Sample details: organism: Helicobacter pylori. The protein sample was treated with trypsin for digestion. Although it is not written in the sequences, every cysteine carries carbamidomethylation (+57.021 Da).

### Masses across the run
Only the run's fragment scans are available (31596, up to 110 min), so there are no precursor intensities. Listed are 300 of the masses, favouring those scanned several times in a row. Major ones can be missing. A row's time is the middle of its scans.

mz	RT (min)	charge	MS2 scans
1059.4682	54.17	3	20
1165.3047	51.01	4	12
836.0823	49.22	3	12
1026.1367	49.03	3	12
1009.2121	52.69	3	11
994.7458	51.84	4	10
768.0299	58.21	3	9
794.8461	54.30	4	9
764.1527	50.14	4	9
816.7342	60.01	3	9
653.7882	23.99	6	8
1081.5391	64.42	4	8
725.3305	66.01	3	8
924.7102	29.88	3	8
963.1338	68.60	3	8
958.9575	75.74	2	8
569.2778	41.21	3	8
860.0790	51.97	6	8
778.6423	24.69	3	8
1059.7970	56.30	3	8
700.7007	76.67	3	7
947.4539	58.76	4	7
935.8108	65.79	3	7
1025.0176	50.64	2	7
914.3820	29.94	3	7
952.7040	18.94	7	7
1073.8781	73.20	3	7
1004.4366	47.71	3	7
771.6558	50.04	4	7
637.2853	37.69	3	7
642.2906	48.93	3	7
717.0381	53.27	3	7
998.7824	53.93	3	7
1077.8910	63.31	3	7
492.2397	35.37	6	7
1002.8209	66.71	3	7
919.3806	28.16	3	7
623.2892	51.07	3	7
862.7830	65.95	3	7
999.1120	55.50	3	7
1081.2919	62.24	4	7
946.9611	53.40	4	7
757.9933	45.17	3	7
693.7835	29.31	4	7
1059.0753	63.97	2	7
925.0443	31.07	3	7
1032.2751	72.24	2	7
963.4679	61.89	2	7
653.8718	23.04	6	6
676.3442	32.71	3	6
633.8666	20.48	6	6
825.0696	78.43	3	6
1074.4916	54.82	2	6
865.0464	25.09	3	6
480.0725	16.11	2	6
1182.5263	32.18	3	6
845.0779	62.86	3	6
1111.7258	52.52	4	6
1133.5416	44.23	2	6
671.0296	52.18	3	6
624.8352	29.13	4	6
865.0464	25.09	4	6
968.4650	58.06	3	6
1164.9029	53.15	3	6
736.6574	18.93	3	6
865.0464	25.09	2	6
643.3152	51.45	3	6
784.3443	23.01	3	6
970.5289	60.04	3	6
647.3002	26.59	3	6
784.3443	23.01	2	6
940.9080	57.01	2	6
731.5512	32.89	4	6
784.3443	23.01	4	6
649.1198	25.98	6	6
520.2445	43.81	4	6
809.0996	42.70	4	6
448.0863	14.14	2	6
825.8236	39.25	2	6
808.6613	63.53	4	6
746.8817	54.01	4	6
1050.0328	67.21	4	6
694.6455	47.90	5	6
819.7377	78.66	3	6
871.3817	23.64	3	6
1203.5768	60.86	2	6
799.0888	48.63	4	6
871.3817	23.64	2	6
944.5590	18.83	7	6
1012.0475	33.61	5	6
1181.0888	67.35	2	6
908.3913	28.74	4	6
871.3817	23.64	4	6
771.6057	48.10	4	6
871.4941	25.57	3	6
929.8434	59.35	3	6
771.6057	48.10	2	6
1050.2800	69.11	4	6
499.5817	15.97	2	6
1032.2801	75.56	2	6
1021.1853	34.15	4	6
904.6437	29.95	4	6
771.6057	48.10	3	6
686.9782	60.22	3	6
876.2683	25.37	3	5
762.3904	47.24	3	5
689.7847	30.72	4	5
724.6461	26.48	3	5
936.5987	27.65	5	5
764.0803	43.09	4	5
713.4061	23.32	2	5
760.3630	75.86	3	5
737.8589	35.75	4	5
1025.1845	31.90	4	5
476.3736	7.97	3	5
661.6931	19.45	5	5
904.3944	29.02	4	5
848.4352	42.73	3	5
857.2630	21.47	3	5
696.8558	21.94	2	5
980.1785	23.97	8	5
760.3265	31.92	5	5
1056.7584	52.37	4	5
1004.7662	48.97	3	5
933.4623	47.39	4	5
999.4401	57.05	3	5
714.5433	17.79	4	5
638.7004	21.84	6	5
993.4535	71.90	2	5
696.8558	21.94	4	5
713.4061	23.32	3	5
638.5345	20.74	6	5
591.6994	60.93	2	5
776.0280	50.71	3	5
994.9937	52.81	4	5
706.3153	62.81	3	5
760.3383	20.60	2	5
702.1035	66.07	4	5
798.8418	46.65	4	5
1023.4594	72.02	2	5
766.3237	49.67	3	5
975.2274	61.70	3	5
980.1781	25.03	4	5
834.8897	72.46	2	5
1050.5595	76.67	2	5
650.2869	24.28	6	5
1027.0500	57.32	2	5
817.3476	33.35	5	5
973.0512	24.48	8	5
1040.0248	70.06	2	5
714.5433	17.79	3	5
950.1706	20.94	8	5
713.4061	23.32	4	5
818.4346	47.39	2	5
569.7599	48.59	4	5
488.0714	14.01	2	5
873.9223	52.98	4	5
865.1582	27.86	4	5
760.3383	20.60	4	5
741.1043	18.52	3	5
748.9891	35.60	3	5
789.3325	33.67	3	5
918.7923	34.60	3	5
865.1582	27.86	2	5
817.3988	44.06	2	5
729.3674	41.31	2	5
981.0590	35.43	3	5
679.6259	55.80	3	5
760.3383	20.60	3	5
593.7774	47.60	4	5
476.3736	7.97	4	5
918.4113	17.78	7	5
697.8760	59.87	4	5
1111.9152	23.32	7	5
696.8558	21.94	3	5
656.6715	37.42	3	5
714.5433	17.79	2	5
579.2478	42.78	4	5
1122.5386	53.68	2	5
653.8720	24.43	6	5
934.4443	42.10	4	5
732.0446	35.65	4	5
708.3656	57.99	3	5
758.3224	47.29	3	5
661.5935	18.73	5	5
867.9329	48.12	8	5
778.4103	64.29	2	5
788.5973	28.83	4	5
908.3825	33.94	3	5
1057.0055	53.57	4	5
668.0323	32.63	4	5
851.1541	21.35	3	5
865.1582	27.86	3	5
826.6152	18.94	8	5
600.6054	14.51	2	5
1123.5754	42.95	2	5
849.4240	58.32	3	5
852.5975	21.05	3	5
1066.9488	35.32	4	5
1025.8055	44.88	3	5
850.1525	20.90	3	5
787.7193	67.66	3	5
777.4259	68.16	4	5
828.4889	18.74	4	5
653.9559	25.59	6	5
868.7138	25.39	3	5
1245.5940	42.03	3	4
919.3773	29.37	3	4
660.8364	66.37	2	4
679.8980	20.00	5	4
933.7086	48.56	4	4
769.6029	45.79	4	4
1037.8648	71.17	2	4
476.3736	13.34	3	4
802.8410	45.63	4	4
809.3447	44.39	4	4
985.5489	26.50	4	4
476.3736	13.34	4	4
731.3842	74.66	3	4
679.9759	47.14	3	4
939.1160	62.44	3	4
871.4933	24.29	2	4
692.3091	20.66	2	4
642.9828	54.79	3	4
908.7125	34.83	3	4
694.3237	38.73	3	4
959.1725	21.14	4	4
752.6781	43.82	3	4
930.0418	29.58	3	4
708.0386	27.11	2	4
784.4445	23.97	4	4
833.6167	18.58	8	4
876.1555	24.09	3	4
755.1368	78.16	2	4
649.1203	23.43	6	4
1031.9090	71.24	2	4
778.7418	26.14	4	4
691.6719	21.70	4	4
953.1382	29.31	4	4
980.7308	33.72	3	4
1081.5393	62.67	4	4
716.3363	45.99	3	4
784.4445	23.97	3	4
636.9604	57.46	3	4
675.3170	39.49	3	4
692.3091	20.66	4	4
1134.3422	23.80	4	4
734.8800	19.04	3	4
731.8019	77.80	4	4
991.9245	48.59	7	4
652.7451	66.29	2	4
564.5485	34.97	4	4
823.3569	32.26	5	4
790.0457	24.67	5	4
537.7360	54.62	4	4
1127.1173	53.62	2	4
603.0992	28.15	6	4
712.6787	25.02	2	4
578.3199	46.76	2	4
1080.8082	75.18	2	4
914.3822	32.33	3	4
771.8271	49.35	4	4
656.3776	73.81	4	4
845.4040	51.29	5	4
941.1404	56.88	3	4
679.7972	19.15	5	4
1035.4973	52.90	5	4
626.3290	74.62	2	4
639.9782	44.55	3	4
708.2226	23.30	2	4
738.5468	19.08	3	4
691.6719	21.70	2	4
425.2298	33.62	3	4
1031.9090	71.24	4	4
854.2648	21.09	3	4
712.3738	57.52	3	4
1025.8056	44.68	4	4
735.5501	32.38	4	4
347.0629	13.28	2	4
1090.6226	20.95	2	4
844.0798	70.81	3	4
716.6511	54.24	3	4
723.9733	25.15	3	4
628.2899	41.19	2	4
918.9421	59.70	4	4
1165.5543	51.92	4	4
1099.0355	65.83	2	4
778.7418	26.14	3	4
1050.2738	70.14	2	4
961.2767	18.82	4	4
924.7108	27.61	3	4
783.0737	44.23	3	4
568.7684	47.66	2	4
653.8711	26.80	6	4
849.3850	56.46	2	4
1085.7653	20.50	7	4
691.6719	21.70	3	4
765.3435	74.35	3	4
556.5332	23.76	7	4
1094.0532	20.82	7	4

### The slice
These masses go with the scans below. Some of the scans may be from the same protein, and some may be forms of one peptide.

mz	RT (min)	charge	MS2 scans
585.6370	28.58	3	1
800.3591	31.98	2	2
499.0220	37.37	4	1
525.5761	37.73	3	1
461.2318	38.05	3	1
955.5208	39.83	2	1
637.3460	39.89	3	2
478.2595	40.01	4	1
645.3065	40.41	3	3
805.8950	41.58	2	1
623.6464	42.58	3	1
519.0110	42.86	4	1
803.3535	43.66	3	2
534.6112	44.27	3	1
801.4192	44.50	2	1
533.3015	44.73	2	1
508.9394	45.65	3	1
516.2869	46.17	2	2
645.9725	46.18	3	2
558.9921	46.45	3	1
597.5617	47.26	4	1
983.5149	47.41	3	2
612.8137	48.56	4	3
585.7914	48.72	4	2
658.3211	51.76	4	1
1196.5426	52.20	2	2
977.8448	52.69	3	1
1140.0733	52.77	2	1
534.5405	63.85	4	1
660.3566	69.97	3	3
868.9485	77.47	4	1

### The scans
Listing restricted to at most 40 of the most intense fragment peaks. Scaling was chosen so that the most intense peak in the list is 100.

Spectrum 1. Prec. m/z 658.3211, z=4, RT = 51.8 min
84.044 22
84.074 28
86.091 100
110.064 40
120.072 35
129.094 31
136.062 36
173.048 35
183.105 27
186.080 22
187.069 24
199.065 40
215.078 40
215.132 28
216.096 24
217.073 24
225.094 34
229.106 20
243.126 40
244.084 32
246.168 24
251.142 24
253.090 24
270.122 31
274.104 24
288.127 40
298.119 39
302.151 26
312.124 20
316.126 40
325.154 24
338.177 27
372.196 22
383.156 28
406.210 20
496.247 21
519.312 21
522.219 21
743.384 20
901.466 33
Peptide call: EWIEESQGVDGAVSEIASSHLCVK
Confidence in the match: 0.60
Lower-ranked matches: anything else - 0.40
Protein: a variant or close relative of Urease accessory protein UreD (F7218_02020, A0A7K1NZ25), if the peptide is right
Peak annotations: 84.044 imm(E-H2O), 288.127 a2, 298.119 b2-H2O, 316.126 b2, 372.196 y6 2+, 406.210 y3, 743.384 y6, 901.466 y8

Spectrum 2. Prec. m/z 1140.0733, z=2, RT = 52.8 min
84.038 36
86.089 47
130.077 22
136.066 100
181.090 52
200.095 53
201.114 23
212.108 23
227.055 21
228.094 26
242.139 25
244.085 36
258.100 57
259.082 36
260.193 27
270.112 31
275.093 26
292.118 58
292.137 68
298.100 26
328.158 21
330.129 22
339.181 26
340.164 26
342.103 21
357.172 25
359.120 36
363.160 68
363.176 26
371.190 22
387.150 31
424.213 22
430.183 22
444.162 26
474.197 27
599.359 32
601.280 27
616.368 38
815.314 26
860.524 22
Peptide call: YQAQIDQDAQEEMIQEVLK
Confidence in the match: 0.90
Lower-ranked matches: none close
Protein: a variant or close relative of Trigger factor (tig, P56420)
Peak annotations: 260.193 y2, 275.093 b2-NH3, 292.137 b2, 328.158 int(QAQ), 357.172 int(QID), 359.120 int(DQD), 363.160 b3, 371.190 int(IQE), 387.150 int(QEE), 474.197 b4-NH3, 599.359 y5-NH3, 616.368 y5, 860.524 y7

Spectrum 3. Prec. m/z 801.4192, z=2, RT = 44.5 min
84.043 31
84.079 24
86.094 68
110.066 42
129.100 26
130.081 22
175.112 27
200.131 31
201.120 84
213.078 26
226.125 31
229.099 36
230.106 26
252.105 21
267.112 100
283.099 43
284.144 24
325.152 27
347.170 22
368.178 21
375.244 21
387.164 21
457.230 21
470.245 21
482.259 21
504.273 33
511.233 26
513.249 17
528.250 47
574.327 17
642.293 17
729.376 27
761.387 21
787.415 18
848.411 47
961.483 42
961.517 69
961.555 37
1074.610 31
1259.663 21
Peptide call: DLNNAILSQEESLR
Confidence in the match: 0.99
Lower-ranked matches: none close
Protein: Tetratricopeptide repeat protein (B0X64_03380, A0A2A6UWK5)
Peak annotations: 84.043 imm(E-H2O), 86.094 imm(L/I), 175.112 y1, 201.120 a2, 325.152 b3-H2O, 375.244 y3, 504.273 y4, 511.233 b5-NH3, 528.250 b5, 761.387 y6, 848.411 y7, 961.483 y8, 1074.610 y9, 1259.663 y11

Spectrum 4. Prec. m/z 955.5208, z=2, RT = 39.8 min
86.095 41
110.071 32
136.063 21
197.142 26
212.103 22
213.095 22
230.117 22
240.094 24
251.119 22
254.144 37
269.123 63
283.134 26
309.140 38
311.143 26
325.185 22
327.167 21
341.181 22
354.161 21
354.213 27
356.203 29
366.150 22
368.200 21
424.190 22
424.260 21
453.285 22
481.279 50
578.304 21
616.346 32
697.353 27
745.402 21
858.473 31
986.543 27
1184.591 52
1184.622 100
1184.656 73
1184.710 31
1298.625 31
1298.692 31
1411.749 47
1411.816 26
Peptide call: VGAGTILNPTQLEQAQNR
Confidence in the match: 0.60
Lower-ranked matches: anything else - 0.40
Protein: 2-dehydro-3-deoxy-phosphogluconate aldolase (DD751_02710, A0A496H6T4), if the peptide is right
Peak annotations: 86.095 imm(L/I), 212.103 int(AGT-H2O), 230.117 int(AGT), 325.185 int(LNP), 327.167 int(PTQ), 368.200 b5-H2O, 481.279 b6-H2O, 697.353 y12-H2O 2+, 858.473 y7, 1184.591 y10, 1298.625 y11, 1411.749 y12

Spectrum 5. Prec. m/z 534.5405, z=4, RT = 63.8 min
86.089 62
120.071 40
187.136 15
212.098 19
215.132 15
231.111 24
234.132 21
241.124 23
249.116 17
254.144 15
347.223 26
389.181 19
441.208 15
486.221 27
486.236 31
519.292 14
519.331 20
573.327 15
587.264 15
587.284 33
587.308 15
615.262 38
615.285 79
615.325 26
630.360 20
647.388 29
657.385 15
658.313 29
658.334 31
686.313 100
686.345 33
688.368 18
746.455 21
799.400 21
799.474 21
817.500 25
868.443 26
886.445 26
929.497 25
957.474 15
Peptide call: REAEEAISAFTLAVQTALSK
Confidence in the match: 0.99
Lower-ranked matches: none close
Protein: a variant or close relative of DNA-binding protein HU (hup, Q9ZL08)
Peak annotations: 347.223 y3, 486.236 b4, 519.331 y5, 587.284 a5, 615.262 b5, 630.360 y6-NH3, 647.388 y6, 686.313 b6, 686.345 b13-H2O 2+, 746.455 y7, 799.400 b7, 799.474 y8-H2O, 817.500 y8, 868.443 b8-H2O, 886.445 b8, 957.474 b9

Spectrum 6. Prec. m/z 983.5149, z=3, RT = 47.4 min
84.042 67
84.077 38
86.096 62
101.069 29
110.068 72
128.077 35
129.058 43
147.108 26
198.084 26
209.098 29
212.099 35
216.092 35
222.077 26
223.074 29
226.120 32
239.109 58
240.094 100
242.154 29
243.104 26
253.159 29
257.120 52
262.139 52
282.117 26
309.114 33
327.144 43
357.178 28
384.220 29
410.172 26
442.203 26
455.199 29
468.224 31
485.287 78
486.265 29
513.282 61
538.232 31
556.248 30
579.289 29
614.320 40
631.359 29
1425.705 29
Peptide call: QQSQTLEDLRNEIHANQQAIQQLDK
Confidence in the match: 0.60
Lower-ranked matches: anything else - 0.40
Protein: Tetratricopeptide repeat protein (B0X64_03380, A0A2A6UWK5), if the peptide is right
Peak annotations: 84.042 imm(E-H2O), 86.096 imm(L/I), 101.069 a1, 147.108 y1, 239.109 b2-H2O, 240.094 b2-NH3, 242.154 int(IQ), 243.104 int(NQ), 257.120 b2, 262.139 y2, 357.178 int(NEI), 442.203 int(ANQQ), 455.199 b4-NH3, 485.287 y4-H2O, 486.265 y4-NH3, 513.282 int(LRNE), 556.248 b5-NH3, 614.320 y5-NH3, 631.359 y5, 1425.705 b12-NH3

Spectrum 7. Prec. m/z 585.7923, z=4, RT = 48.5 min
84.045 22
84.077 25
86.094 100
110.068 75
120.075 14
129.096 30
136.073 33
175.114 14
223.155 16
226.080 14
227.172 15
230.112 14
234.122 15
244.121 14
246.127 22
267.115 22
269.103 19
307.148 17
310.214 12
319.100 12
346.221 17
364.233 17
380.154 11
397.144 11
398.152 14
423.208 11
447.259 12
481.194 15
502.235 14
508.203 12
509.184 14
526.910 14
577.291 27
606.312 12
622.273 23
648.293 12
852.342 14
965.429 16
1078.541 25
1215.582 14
Peptide call: IQEMHILM[+15.9949]IHILCDCIER
Confidence in the match: 0.55
Lower-ranked matches: IQEM[+15.9949]HILMIHILCDCIER - 0.35
Protein: Phosphoheptose isomerase (gmhA, A0AAE7TS45)
Peak annotations under the best match: 84.045 imm(E-H2O), 86.094 imm(L/I), 175.114 y1, 364.233 int(HIL), 398.152 int(EMH), 502.235 b4, 577.291 y4, 622.273 b5-NH3, 852.342 y6, 965.429 y7, 1078.541 y8, 1215.582 y9

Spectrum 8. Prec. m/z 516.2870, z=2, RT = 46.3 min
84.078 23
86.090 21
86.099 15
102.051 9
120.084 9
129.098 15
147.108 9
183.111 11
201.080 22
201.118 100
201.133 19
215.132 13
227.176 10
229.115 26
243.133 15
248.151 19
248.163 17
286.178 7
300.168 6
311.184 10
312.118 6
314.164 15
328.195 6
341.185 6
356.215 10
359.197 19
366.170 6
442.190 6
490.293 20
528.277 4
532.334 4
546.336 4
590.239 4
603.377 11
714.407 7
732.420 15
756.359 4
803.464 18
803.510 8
Peptide call: DLAEILETK
Confidence in the match: 0.99
Lower-ranked matches: none close
Protein: a variant or close relative of Hydroxyacid dehydrogenase (BIZ48_07240, A0A1Q9JC17)
Peak annotations: 86.099 imm(L/I), 227.176 int(IL), 229.115 b2, 243.133 int(EI), 248.163 y2, 359.197 y3-H2O, 490.293 y4, 603.377 y5, 714.407 y6-H2O, 732.420 y6, 803.464 y7

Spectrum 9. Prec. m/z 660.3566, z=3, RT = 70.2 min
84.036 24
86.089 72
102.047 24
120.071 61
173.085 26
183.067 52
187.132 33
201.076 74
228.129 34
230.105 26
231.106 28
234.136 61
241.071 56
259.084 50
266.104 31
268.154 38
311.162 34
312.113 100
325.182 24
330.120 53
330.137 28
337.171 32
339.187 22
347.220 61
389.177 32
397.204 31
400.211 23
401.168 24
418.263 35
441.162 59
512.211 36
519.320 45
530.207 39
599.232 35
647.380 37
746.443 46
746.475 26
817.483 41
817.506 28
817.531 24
Compared with scan 5, the neutral mass is about 156.08 Da lighter. Recurring here: that scan's y3, y5, y6, y7 and y8.
Peptide call: EAEEAISAFTLAVQTALSK
Confidence in the match: 0.99
Lower-ranked matches: none close
Protein: a variant or close relative of DNA-binding protein HU (hup, Q9ZL08)
Peak annotations: 173.085 a2, 234.136 y2, 312.113 b3-H2O, 330.137 b3, 347.220 y3, 401.168 int(AEEA), 418.263 y4, 441.162 b4-H2O, 512.211 b5-H2O, 519.320 y5, 530.207 b5, 647.380 y6, 746.443 y7, 817.483 y8

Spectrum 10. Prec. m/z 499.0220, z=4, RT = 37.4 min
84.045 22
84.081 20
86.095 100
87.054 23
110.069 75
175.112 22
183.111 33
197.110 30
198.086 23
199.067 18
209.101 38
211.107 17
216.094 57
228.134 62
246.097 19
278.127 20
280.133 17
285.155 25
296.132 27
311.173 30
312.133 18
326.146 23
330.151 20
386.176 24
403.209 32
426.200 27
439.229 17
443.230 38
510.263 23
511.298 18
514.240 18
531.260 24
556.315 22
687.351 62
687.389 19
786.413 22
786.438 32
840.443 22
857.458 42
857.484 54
Peptide call: INTNIAALTSHAVGVQNNR
Confidence in the match: 0.99
Lower-ranked matches: none close
Protein: Flagellin B (flaB, Q07911)
Peak annotations: 84.045 imm(Q-NH3), 86.095 imm(L/I), 87.054 imm(N), 110.069 imm(H), 175.112 y1, 198.086 int(NT-H2O), 209.101 int(HA), 211.107 b2-NH3, 216.094 int(NT), 228.134 b2, 278.127 int(SHA-H2O), 285.155 int(GVQ), 296.132 int(SHA), 311.173 b3-H2O, 326.146 int(TSH), 386.176 y3-NH3, 403.209 y3, 426.200 b4-NH3, 439.229 int(LTSH), 443.230 b4, 514.240 y4-NH3, 531.260 y4, 556.315 b5, 687.351 y6, 786.413 y7, 840.443 y8-NH3, 857.458 y8

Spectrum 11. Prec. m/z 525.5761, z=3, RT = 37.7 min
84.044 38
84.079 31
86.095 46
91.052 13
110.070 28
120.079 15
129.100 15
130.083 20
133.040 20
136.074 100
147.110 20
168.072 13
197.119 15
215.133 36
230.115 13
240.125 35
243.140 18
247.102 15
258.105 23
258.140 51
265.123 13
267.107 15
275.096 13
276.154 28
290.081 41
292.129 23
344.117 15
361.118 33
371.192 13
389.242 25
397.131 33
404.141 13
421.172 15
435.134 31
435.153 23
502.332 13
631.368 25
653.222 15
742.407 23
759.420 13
Peptide call: EYCEAYQEIIEK
Confidence in the match: 0.99
Lower-ranked matches: none close
Protein: OorB subunit of 2-oxoglutarate:acceptor oxidoreductase (oorB, O68229)
Peak annotations: 84.044 imm(E-H2O), 84.079 imm(K-NH3), 86.095 imm(L/I), 129.100 y1-H2O, 130.083 y1-NH3, 133.040 imm(C(cam)), 136.074 imm(Y), 147.110 y1, 230.115 int(QE-CO), 258.105 int(QE), 258.140 y2-H2O, 265.123 a2, 275.096 b2-H2O, 276.154 y2, 290.081 int(CE), 292.129 int(YQ), 361.118 int(CEA), 371.192 int(QEI), 389.242 y3, 421.172 int(YQE), 435.134 b3-H2O, 502.332 y4, 631.368 y5, 653.222 b5, 742.407 y6-NH3, 759.420 y6

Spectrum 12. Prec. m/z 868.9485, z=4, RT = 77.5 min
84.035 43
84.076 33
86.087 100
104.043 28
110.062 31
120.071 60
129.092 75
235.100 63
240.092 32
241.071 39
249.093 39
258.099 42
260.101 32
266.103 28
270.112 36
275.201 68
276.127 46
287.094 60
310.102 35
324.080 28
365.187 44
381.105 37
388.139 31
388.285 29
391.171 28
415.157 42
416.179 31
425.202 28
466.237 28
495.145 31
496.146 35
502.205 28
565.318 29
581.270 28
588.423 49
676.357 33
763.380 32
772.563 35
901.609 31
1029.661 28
Peptide call: DGNQDFQESAIQSLQHVSEQAMQEAISLIKK
Confidence in the match: 0.60
Lower-ranked matches: anything else - 0.40
Protein: a variant or close relative of Outer membrane protein (BB432_00130, A0AAX0RKH7), if the peptide is right
Peak annotations: 275.201 y2, 287.094 b3, 388.285 y3, 415.157 b4, 588.423 y5, 1029.661 y9

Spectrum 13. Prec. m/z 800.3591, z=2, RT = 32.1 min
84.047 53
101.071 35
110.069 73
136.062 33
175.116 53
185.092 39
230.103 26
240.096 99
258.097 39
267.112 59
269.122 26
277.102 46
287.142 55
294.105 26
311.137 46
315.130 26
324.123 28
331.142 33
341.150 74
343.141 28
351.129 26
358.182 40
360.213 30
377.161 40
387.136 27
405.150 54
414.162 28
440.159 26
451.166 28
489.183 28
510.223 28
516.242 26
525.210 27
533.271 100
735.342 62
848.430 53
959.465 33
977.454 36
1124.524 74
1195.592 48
Peptide call: M[+15.9949]EQAFELSDASAER
Confidence in the match: 0.99
Lower-ranked matches: none close
Protein: Aconitate hydratase B (acnB, P56418)
Peak annotations: 84.047 imm(E-H2O), 101.071 imm(Q), 175.116 y1, 287.142 y2-NH3, 341.150 b3-CH4SO, 358.182 y3-NH3, 377.161 a3, 387.136 b3-H2O, 405.150 b3, 516.242 y5-NH3, 533.271 y5, 735.342 y7, 848.430 y8, 959.465 y9-H2O, 977.454 y9, 1124.524 y10, 1195.592 y11

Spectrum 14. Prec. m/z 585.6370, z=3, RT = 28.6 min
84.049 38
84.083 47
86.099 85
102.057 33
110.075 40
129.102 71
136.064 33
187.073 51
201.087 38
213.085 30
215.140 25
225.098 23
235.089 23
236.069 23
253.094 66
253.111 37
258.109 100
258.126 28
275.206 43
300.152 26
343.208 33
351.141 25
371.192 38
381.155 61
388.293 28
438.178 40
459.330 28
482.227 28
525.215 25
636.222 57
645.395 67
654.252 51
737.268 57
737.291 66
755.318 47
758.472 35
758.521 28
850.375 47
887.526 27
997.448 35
Peptide call: DHQGSETIEIGEAIKK
Confidence in the match: 0.99
Lower-ranked matches: none close
Protein: Uncharacterized protein (HG562_03020, A0AAE7P7T9)
Peak annotations: 84.083 imm(K-NH3), 86.099 imm(L/I), 102.057 imm(E), 110.075 imm(H), 129.102 y1-H2O, 187.073 int(GE), 201.087 int(EA), 215.140 int(TI), 225.098 a2, 235.089 b2-H2O, 253.094 b2, 258.109 int(GEA), 275.206 y2, 300.152 int(EIG), 371.192 int(IGEA), 381.155 b3, 388.293 y3, 438.178 b4, 459.330 y4, 525.215 b5, 645.395 y6, 654.252 b6, 737.291 b7-H2O, 755.318 b7, 758.472 y7, 850.375 b8-H2O, 887.526 y8, 997.448 b9

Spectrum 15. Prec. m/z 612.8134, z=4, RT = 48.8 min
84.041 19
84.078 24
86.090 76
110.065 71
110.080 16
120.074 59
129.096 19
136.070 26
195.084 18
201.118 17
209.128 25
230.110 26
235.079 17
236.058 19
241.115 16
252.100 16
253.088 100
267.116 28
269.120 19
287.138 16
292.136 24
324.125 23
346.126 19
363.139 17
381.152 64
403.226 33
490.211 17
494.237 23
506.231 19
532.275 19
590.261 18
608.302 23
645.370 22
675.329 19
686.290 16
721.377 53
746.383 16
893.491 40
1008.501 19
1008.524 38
Peptide call: DHQINLIDTPGHVDFTIEVER
Confidence in the match: 0.99
Lower-ranked matches: none close
Protein: Elongation factor G (fusA, P56002)
Peak annotations: 195.084 int(GH), 235.079 b2-H2O, 253.088 b2, 287.138 y2-NH3, 363.139 b3-H2O, 381.152 b3, 403.226 y3, 494.237 b4, 506.231 int(PGHVD), 532.275 y4, 590.261 b5-H2O, 608.302 b5, 645.370 y5, 721.377 b6, 746.383 y6, 893.491 y7, 1008.501 y8

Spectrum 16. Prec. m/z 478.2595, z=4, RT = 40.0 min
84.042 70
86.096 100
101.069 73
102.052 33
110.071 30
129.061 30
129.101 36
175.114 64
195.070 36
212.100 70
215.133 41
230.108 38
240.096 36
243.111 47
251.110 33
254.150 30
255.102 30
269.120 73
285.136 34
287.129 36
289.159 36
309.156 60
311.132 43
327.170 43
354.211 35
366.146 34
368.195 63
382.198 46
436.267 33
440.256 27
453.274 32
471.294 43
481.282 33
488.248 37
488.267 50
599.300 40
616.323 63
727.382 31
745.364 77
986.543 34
Peptide call: VGAGTILNPTQLEQAQNR
Confidence in the match: 0.90
Lower-ranked matches: none close
Protein: 2-dehydro-3-deoxy-phosphogluconate aldolase (DD751_02710, A0A496H6T4)
Peak annotations: 84.042 imm(E-H2O), 86.096 imm(L/I), 101.069 imm(Q), 129.101 a2, 175.114 y1, 289.159 y2, 309.156 int(PTQ-H2O), 327.170 int(PTQ), 368.195 b5-H2O, 440.256 int(PTQL), 481.282 b6-H2O, 488.267 y4, 599.300 y5-NH3, 616.323 y5, 727.382 y6-H2O, 745.364 y6, 986.543 y8

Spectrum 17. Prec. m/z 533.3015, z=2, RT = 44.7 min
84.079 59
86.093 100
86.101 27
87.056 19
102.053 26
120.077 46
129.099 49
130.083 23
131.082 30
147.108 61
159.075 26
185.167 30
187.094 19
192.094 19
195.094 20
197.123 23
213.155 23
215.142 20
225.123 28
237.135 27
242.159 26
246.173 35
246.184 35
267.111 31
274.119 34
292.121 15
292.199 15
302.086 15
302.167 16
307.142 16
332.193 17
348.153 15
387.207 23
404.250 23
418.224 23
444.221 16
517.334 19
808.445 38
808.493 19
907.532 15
Peptide call: SAVGSFLGSLK
Confidence in the match: 0.99
Lower-ranked matches: none close
Protein: Acetyl-CoA C-acetyltransferase (F7218_07425, A0A7K1P1U1)
Peak annotations: 84.079 imm(K-NH3), 129.099 y1-H2O, 130.083 y1-NH3, 131.082 a2, 147.108 y1, 159.075 b2, 404.250 y4, 517.334 y5, 808.445 y8, 907.532 y9

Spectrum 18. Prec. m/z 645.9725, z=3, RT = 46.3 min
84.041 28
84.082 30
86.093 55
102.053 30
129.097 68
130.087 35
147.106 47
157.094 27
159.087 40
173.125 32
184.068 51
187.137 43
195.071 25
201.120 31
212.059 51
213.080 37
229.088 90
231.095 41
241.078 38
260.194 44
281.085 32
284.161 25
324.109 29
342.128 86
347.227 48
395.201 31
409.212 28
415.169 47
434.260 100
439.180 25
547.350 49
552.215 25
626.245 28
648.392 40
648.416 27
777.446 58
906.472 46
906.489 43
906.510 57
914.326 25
Peptide call: NNWGNGCAGVEETLSSLK
Confidence in the match: 0.99
Lower-ranked matches: none close
Protein: a variant or close relative of HopQ (hopQ, Q3KRW9)
Peak annotations: 84.041 imm(E-H2O), 84.082 imm(K-NH3), 86.093 imm(L/I), 102.053 imm(E), 130.087 y1-NH3, 147.106 y1, 157.094 int(GV), 173.125 int(LS-CO), 201.120 int(LS), 212.059 b2-NH3, 229.088 b2, 231.095 int(ET), 260.194 y2, 347.227 y3, 415.169 b3, 434.260 y4, 547.350 y5, 626.245 b6-NH3, 648.392 y6, 777.446 y7, 906.472 y8, 914.326 b9-NH3

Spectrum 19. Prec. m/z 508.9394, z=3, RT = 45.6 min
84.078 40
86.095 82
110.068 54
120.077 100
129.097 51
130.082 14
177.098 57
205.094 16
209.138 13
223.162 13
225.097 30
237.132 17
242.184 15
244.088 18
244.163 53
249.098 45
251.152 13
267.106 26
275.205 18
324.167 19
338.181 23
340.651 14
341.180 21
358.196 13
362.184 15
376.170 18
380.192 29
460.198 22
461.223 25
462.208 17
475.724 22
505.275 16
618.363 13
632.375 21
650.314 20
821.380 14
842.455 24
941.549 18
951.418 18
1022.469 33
Peptide call: GFLEHVSHLFNPK
Confidence in the match: 0.99
Lower-ranked matches: none close
Protein: Membrane protein insertase YidC (yidC, A0ABD7CEQ5)
Peak annotations: 84.078 imm(K-NH3), 86.095 imm(L/I), 130.082 y1-NH3, 177.098 a2, 205.094 b2, 244.163 y2, 324.167 int(HVS), 338.181 int(SHL), 341.180 y3-NH3, 358.196 y3, 362.184 int(LEH-H2O), 380.192 int(LEH), 461.223 int(HVSH), 505.275 y4, 618.363 y5, 842.455 y7, 941.549 y8

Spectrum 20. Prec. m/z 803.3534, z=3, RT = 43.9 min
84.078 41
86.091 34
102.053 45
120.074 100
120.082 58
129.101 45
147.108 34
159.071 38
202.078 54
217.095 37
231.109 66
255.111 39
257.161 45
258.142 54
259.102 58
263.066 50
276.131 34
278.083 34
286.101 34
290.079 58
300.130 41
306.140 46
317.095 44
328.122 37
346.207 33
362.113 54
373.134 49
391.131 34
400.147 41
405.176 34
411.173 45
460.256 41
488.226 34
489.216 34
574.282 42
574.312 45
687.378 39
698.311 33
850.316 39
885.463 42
Peptide call: NSCETFGAEFSAASDM[+15.9949]INNAQK
Confidence in the match: 0.45
Lower-ranked matches: NSCETFGAEFSAASDM[+15.9949]LNNAQK - 0.45
Protein: HopQ (hopQ, Q3KRW9)
Peak annotations under the best match: 84.078 imm(K-NH3), 102.053 imm(E), 120.082 imm(F), 129.101 y1-H2O, 147.108 y1, 202.078 b2, 257.161 y2-H2O, 258.142 y2-NH3, 276.131 int(FGA), 300.130 int(NNA), 306.140 int(TFG), 346.207 y3, 362.113 b3, 391.131 int(CET), 405.176 int(FGAE), 460.256 y4, 489.216 int(M[+15.9949]INN), 574.282 y5, 687.378 y6, 698.311 y13-NH3 2+, 850.316 b8-NH3

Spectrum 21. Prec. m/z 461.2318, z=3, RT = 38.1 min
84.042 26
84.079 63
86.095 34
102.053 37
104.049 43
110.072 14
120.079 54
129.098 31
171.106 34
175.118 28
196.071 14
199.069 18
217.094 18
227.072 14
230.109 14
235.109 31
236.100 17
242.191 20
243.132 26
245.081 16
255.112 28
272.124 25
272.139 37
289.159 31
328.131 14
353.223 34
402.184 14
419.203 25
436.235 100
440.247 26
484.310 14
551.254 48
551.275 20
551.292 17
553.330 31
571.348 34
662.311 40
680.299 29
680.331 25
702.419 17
Peptide call: KLELSMEDFNR
Confidence in the match: 0.99
Lower-ranked matches: none close
Protein: Poly E-rich protein (HG562_01865, A0AAE7P663)
Peak annotations: 84.042 imm(E-H2O), 84.079 imm(K-NH3), 86.095 imm(L/I), 102.053 imm(E), 120.079 imm(F), 175.118 y1, 242.191 b2, 243.132 int(LE), 272.139 y2-NH3, 289.159 y2, 353.223 b3-H2O, 419.203 y3-NH3, 436.235 y3, 484.310 b4, 551.254 y4, 553.330 b5-H2O, 571.348 b5, 680.299 y5

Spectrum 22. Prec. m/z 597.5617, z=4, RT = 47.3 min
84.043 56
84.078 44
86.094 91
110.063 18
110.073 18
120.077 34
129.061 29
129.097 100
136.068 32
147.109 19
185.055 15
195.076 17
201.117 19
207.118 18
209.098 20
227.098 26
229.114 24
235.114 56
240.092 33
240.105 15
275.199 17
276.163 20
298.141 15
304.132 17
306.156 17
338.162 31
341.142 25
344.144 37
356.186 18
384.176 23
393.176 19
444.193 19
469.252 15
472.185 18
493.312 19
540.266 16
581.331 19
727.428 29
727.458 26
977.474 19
Peptide call: EQLDDIFKPENMLSPHAFKK
Confidence in the match: 0.60
Lower-ranked matches: anything else - 0.40
Protein: Aspartate ammonia-lyase (aspA, P56149), if the peptide is right
Peak annotations: 84.043 imm(E-H2O), 84.078 imm(K-NH3), 86.094 imm(L/I), 110.073 imm(H), 147.109 y1, 240.092 b2-H2O, 275.199 y2, 306.156 int(PHA), 341.142 int(PEN), 344.144 int(LDD), 472.185 int(PENM), 493.312 y4, 727.428 y6

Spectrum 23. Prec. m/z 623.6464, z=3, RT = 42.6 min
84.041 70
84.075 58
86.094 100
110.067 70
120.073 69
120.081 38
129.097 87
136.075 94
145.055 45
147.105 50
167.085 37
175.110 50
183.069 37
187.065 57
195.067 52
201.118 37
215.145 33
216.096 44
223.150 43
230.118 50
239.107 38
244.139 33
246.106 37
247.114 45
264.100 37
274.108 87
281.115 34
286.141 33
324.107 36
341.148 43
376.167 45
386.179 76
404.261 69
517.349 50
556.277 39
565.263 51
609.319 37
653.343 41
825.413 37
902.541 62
Peptide call: SGEYSQSDIFTHISGIK
Confidence in the match: 0.85
Lower-ranked matches: anything else - 0.15
Protein: Hydroxyacid dehydrogenase (BIZ48_07240, A0A1Q9JC17)
Peak annotations: 86.094 imm(L/I), 120.081 imm(F), 136.075 imm(Y), 145.055 b2, 246.106 a3, 274.108 b3, 404.261 y4, 517.349 y5, 609.319 y11 2+, 902.541 y8

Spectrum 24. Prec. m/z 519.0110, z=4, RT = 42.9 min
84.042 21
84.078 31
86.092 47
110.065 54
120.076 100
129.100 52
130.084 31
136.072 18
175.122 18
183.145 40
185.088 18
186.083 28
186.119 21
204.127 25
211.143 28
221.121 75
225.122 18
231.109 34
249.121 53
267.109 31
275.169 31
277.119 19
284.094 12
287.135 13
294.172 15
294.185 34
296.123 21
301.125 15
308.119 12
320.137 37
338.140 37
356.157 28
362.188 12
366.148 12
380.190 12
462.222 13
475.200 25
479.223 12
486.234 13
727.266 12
Peptide call: EFPLTFPSEYHAEHLAGK
Confidence in the match: 0.60
Lower-ranked matches: anything else - 0.40
Protein: a variant or close relative of Trigger factor (tig, P56420), if the peptide is right
Peak annotations: 84.042 imm(E-H2O), 84.078 imm(K-NH3), 129.100 y1-H2O, 130.084 y1-NH3, 186.119 y4-NH3 2+, 204.127 y2, 249.121 a2, 275.169 y3, 277.119 b2, 356.157 b3-H2O

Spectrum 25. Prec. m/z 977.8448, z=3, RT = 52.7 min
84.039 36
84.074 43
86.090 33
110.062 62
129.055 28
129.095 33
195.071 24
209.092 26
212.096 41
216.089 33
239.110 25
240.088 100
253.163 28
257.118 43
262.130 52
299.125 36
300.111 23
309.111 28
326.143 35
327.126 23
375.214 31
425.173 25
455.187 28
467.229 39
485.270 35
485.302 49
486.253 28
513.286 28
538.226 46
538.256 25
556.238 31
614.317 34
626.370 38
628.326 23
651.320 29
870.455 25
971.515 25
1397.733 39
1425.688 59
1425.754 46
Peptide call: [-17.0265]-QQSQTLEDLRNEIHANQQAIQQLDK
Confidence in the match: 0.90
Lower-ranked matches: none close
Protein: Tetratricopeptide repeat protein (B0X64_03380, A0A2A6UWK5)
Peak annotations: 212.096 a2, 240.088 b2, 257.118 int(QQ), 262.130 y2, 299.125 a3, 309.111 b3-H2O, 327.126 b3, 375.214 y3, 455.187 b4, 485.270 y4-H2O, 486.253 y4-NH3, 538.226 b5-H2O, 556.238 b5, 614.317 y5-NH3, 651.320 b6-H2O, 1425.688 b12

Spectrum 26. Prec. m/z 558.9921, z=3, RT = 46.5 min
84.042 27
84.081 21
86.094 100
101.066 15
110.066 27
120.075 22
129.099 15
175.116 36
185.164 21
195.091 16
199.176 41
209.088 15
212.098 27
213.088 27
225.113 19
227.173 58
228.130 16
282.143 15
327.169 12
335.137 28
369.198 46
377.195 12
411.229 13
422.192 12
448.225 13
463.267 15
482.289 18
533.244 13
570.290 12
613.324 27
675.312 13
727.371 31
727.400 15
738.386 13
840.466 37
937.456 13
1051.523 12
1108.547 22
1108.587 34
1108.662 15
Peptide call: ILVIQGPNLNMLGHR
Confidence in the match: 0.99
Lower-ranked matches: none close
Protein: 3-dehydroquinate dehydratase (aroQ, Q48255)
Peak annotations: 84.042 imm(Q-NH3), 86.094 imm(L/I), 175.116 y1, 195.091 int(GH), 199.176 a2, 227.173 b2, 228.130 int(NL), 369.198 y3, 482.289 y4, 613.324 y5, 727.371 y6, 840.466 y7, 937.456 y8-NH3, 1051.523 y9, 1108.587 y10

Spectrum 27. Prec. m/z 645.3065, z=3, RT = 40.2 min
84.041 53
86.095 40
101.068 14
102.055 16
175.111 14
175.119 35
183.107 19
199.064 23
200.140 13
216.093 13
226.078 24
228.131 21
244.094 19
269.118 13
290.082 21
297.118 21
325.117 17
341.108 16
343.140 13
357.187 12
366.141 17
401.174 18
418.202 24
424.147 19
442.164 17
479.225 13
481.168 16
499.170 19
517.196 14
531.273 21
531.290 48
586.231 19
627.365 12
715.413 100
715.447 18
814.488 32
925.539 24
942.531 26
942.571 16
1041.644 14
Peptide call: ENDTGSCEVQVALLNER
Confidence in the match: 0.99
Lower-ranked matches: none close
Protein: Small ribosomal subunit protein uS15 (rpsO, P56022)
Peak annotations: 86.095 imm(L/I), 102.055 a1, 175.119 y1, 200.140 int(VQ-CO), 216.093 a2, 226.078 b2-H2O, 228.131 int(VQ), 244.094 b2, 290.082 int(CE), 341.108 b3-H2O, 401.174 y3-NH3, 418.202 y3, 442.164 b4-H2O, 499.170 b5-H2O, 517.196 b5, 531.290 y4, 586.231 b6-H2O, 627.365 y5-NH3, 715.413 y6, 814.488 y7, 925.539 y8-NH3, 942.531 y8, 1041.644 y9

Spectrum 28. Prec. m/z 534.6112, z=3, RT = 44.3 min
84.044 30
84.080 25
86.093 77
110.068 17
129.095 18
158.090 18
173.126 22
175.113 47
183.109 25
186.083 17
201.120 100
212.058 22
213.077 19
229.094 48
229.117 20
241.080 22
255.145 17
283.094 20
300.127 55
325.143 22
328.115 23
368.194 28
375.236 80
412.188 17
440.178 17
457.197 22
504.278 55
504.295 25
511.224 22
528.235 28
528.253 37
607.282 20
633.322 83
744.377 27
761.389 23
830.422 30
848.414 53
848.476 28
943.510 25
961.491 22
The same neutral mass as scan 3, at another charge and at about the same time. Shared peaks include that scan's y1, y3, y4, y6, y7 and y8.
Peptide call: DLNNAILSQEESLR
Confidence in the match: 0.99
Lower-ranked matches: none close
Protein: Tetratricopeptide repeat protein (B0X64_03380, A0A2A6UWK5)
Peak annotations: 84.044 imm(E-H2O), 158.090 y1-NH3, 175.113 y1, 186.083 int(NA), 201.120 a2, 229.094 int(NN), 229.117 b2, 300.127 int(NNA), 325.143 b3-H2O, 375.236 y3, 440.178 b4-NH3, 457.197 b4, 504.278 y4, 511.224 b5-NH3, 528.235 b5, 633.322 y5, 744.377 y6-NH3, 761.389 y6, 830.422 y7-H2O, 848.414 y7, 943.510 y8-H2O, 961.491 y8

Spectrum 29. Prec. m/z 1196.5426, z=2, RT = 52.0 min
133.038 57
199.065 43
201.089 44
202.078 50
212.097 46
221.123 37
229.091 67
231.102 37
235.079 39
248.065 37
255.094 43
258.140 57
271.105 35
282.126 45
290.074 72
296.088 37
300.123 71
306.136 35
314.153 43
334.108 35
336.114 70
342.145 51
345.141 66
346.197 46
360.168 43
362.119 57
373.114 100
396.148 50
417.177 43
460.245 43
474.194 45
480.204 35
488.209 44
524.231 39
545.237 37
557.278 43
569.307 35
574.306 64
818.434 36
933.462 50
Peptide call: NSCETFGAEFSAASDMINNAQK
Confidence in the match: 0.45
Lower-ranked matches: NSCETFGAEFSAASDMLNNAQK - 0.45; anything else - 0.10
Protein: HopQ (hopQ, Q3KRW9)
Peak annotations under the best match: 314.153 int(NAQ), 334.108 int(SDM), 345.141 int(AASD), 360.168 int(DMI), 362.119 b3, 557.278 y5-NH3, 574.306 y5, 818.434 y7, 933.462 y8

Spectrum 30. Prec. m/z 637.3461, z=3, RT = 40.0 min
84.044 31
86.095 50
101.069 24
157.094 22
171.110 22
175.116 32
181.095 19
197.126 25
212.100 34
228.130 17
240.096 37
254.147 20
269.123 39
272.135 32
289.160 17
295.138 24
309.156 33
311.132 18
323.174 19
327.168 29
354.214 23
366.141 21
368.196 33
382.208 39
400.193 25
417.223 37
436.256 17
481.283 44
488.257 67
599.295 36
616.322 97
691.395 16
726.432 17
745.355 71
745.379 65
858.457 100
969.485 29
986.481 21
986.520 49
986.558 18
Same neutral mass as scan 16, in a different charge state and at about the same time. Shared peaks include scan 16's y1, y2, y4, y5 and y6.
Peptide call: VGAGTILNPTQLEQAQNR
Confidence in the match: 0.99
Lower-ranked matches: none close
Protein: 2-dehydro-3-deoxy-phosphogluconate aldolase (DD751_02710, A0A496H6T4)
Peak annotations: 84.044 imm(E-H2O), 86.095 imm(L/I), 101.069 imm(Q), 157.094 b2, 175.116 y1, 212.100 int(NP), 228.130 b3, 272.135 y2-NH3, 289.160 y2, 309.156 int(PTQ-H2O), 327.168 int(PTQ), 368.196 b5-H2O, 400.193 y3-NH3, 417.223 y3, 481.283 b6-H2O, 488.257 y4, 599.295 y5-NH3, 616.322 y5, 726.432 b8, 745.355 y6, 858.457 y7, 969.485 y8-NH3, 986.520 y8

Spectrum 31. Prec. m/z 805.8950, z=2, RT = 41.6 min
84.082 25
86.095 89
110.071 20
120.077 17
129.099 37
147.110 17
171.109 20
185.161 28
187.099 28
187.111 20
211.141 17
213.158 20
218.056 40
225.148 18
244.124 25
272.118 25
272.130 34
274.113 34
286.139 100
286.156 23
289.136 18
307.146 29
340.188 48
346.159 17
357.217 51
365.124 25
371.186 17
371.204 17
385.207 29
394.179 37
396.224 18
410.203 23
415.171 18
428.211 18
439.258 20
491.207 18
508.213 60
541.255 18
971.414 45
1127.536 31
Peptide call: IGDVVGVGCFVNSCK
Confidence in the match: 0.99
Lower-ranked matches: none close
Protein: a variant or close relative of Alcohol dehydrogenase (BIZ48_05780, A0A1Q9J8M6)
Peak annotations: 84.082 imm(K-NH3), 86.095 imm(L/I), 129.099 y1-H2O, 147.110 y1, 171.109 b2, 286.139 b3, 289.136 y2-H2O, 307.146 y2, 357.217 a4, 365.124 int(GCF), 371.186 int(GDVV), 385.207 b4, 394.179 y3, 491.207 y4-NH3, 508.213 y4, 971.414 y8, 1127.536 y10

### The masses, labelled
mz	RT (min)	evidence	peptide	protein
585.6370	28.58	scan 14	DHQGSETIEIGEAIKK	Uncharacterized protein (A0AAE7P7T9)
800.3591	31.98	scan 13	M[+15.9949]EQAFELSDASAER	acnB
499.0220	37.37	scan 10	INTNIAALTSHAVGVQNNR	flaB
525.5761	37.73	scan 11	EYCEAYQEIIEK	oorB
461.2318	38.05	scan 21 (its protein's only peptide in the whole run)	KLELSMEDFNR	Poly E-rich protein (A0AAE7P663) (rests on one peptide)
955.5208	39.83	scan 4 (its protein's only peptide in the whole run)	VGAGTILNPTQLEQAQNR (uncertain)	2-dehydro-3-deoxy-phosphogluconate aldolase (A0A496H6T4), if the peptide is right (rests on one peptide)
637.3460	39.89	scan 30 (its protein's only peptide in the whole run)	VGAGTILNPTQLEQAQNR	2-dehydro-3-deoxy-phosphogluconate aldolase (A0A496H6T4) (rests on one peptide)
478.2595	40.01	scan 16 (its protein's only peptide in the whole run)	VGAGTILNPTQLEQAQNR	2-dehydro-3-deoxy-phosphogluconate aldolase (A0A496H6T4) (rests on one peptide)
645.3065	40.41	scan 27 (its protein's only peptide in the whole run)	ENDTGSCEVQVALLNER	rpsO (rests on one peptide)
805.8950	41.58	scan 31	IGDVVGVGCFVNSCK	a variant or close relative of Alcohol dehydrogenase (A0A1Q9J8M6)
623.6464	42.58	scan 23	SGEYSQSDIFTHISGIK	Hydroxyacid dehydrogenase (A0A1Q9JC17)
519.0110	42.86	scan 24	EFPLTFPSEYHAEHLAGK (uncertain)	a variant or close relative of tig, if the peptide is right
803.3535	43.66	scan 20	NSCETFGAEFSAASDM[+15.9949]INNAQK (I or L uncertain)	hopQ
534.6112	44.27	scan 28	DLNNAILSQEESLR	Tetratricopeptide repeat protein (A0A2A6UWK5)
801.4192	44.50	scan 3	DLNNAILSQEESLR	Tetratricopeptide repeat protein (A0A2A6UWK5)
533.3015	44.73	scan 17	SAVGSFLGSLK	Acetyl-CoA C-acetyltransferase (A0A7K1P1U1)
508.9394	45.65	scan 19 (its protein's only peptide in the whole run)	GFLEHVSHLFNPK	yidC (rests on one peptide)
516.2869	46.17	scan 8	DLAEILETK	a variant or close relative of Hydroxyacid dehydrogenase (A0A1Q9JC17)
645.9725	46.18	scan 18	NNWGNGCAGVEETLSSLK	a variant or close relative of hopQ
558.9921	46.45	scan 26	ILVIQGPNLNMLGHR	aroQ
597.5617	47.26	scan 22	EQLDDIFKPENMLSPHAFKK (uncertain)	aspA, if the peptide is right
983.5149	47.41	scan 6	QQSQTLEDLRNEIHANQQAIQQLDK (uncertain)	Tetratricopeptide repeat protein (A0A2A6UWK5), if the peptide is right
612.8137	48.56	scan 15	DHQINLIDTPGHVDFTIEVER	fusA
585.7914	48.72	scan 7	IQEMHILM[+15.9949]IHILCDCIER (site uncertain)	gmhA
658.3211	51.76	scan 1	EWIEESQGVDGAVSEIASSHLCVK (uncertain)	a variant or close relative of Urease accessory protein UreD (A0A7K1NZ25), if the peptide is right
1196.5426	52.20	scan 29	NSCETFGAEFSAASDMINNAQK (I or L uncertain)	hopQ
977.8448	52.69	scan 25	[-17.0265]-QQSQTLEDLRNEIHANQQAIQQLDK	Tetratricopeptide repeat protein (A0A2A6UWK5)
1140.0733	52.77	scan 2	YQAQIDQDAQEEMIQEVLK	a variant or close relative of tig
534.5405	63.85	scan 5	REAEEAISAFTLAVQTALSK	a variant or close relative of hup
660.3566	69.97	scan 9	EAEEAISAFTLAVQTALSK	a variant or close relative of hup
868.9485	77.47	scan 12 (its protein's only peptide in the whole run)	DGNQDFQESAIQSLQHVSEQAMQEAISLIKK (uncertain)	a variant or close relative of Outer membrane protein (A0AAX0RKH7), if the peptide is right (rests on one peptide)

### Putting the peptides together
- Scans 3, 25 and 28: 2 peptides of Tetratricopeptide repeat protein (B0X64_03380, A0A2A6UWK5). These scans cover residues 77-90 and 105-129 of its 331 residues. Scan 6 may belong here too.
- Scans 5 and 9: 2 peptides of DNA-binding protein HU (hup, Q9ZL08) or of its close relatives.
- Scans 8 and 23: 2 peptides of Hydroxyacid dehydrogenase (BIZ48_07240, A0A1Q9JC17) or of its close relatives.
- Scans 18, 20 and 29: 2 peptides of HopQ (hopQ, Q3KRW9) or of its close relatives.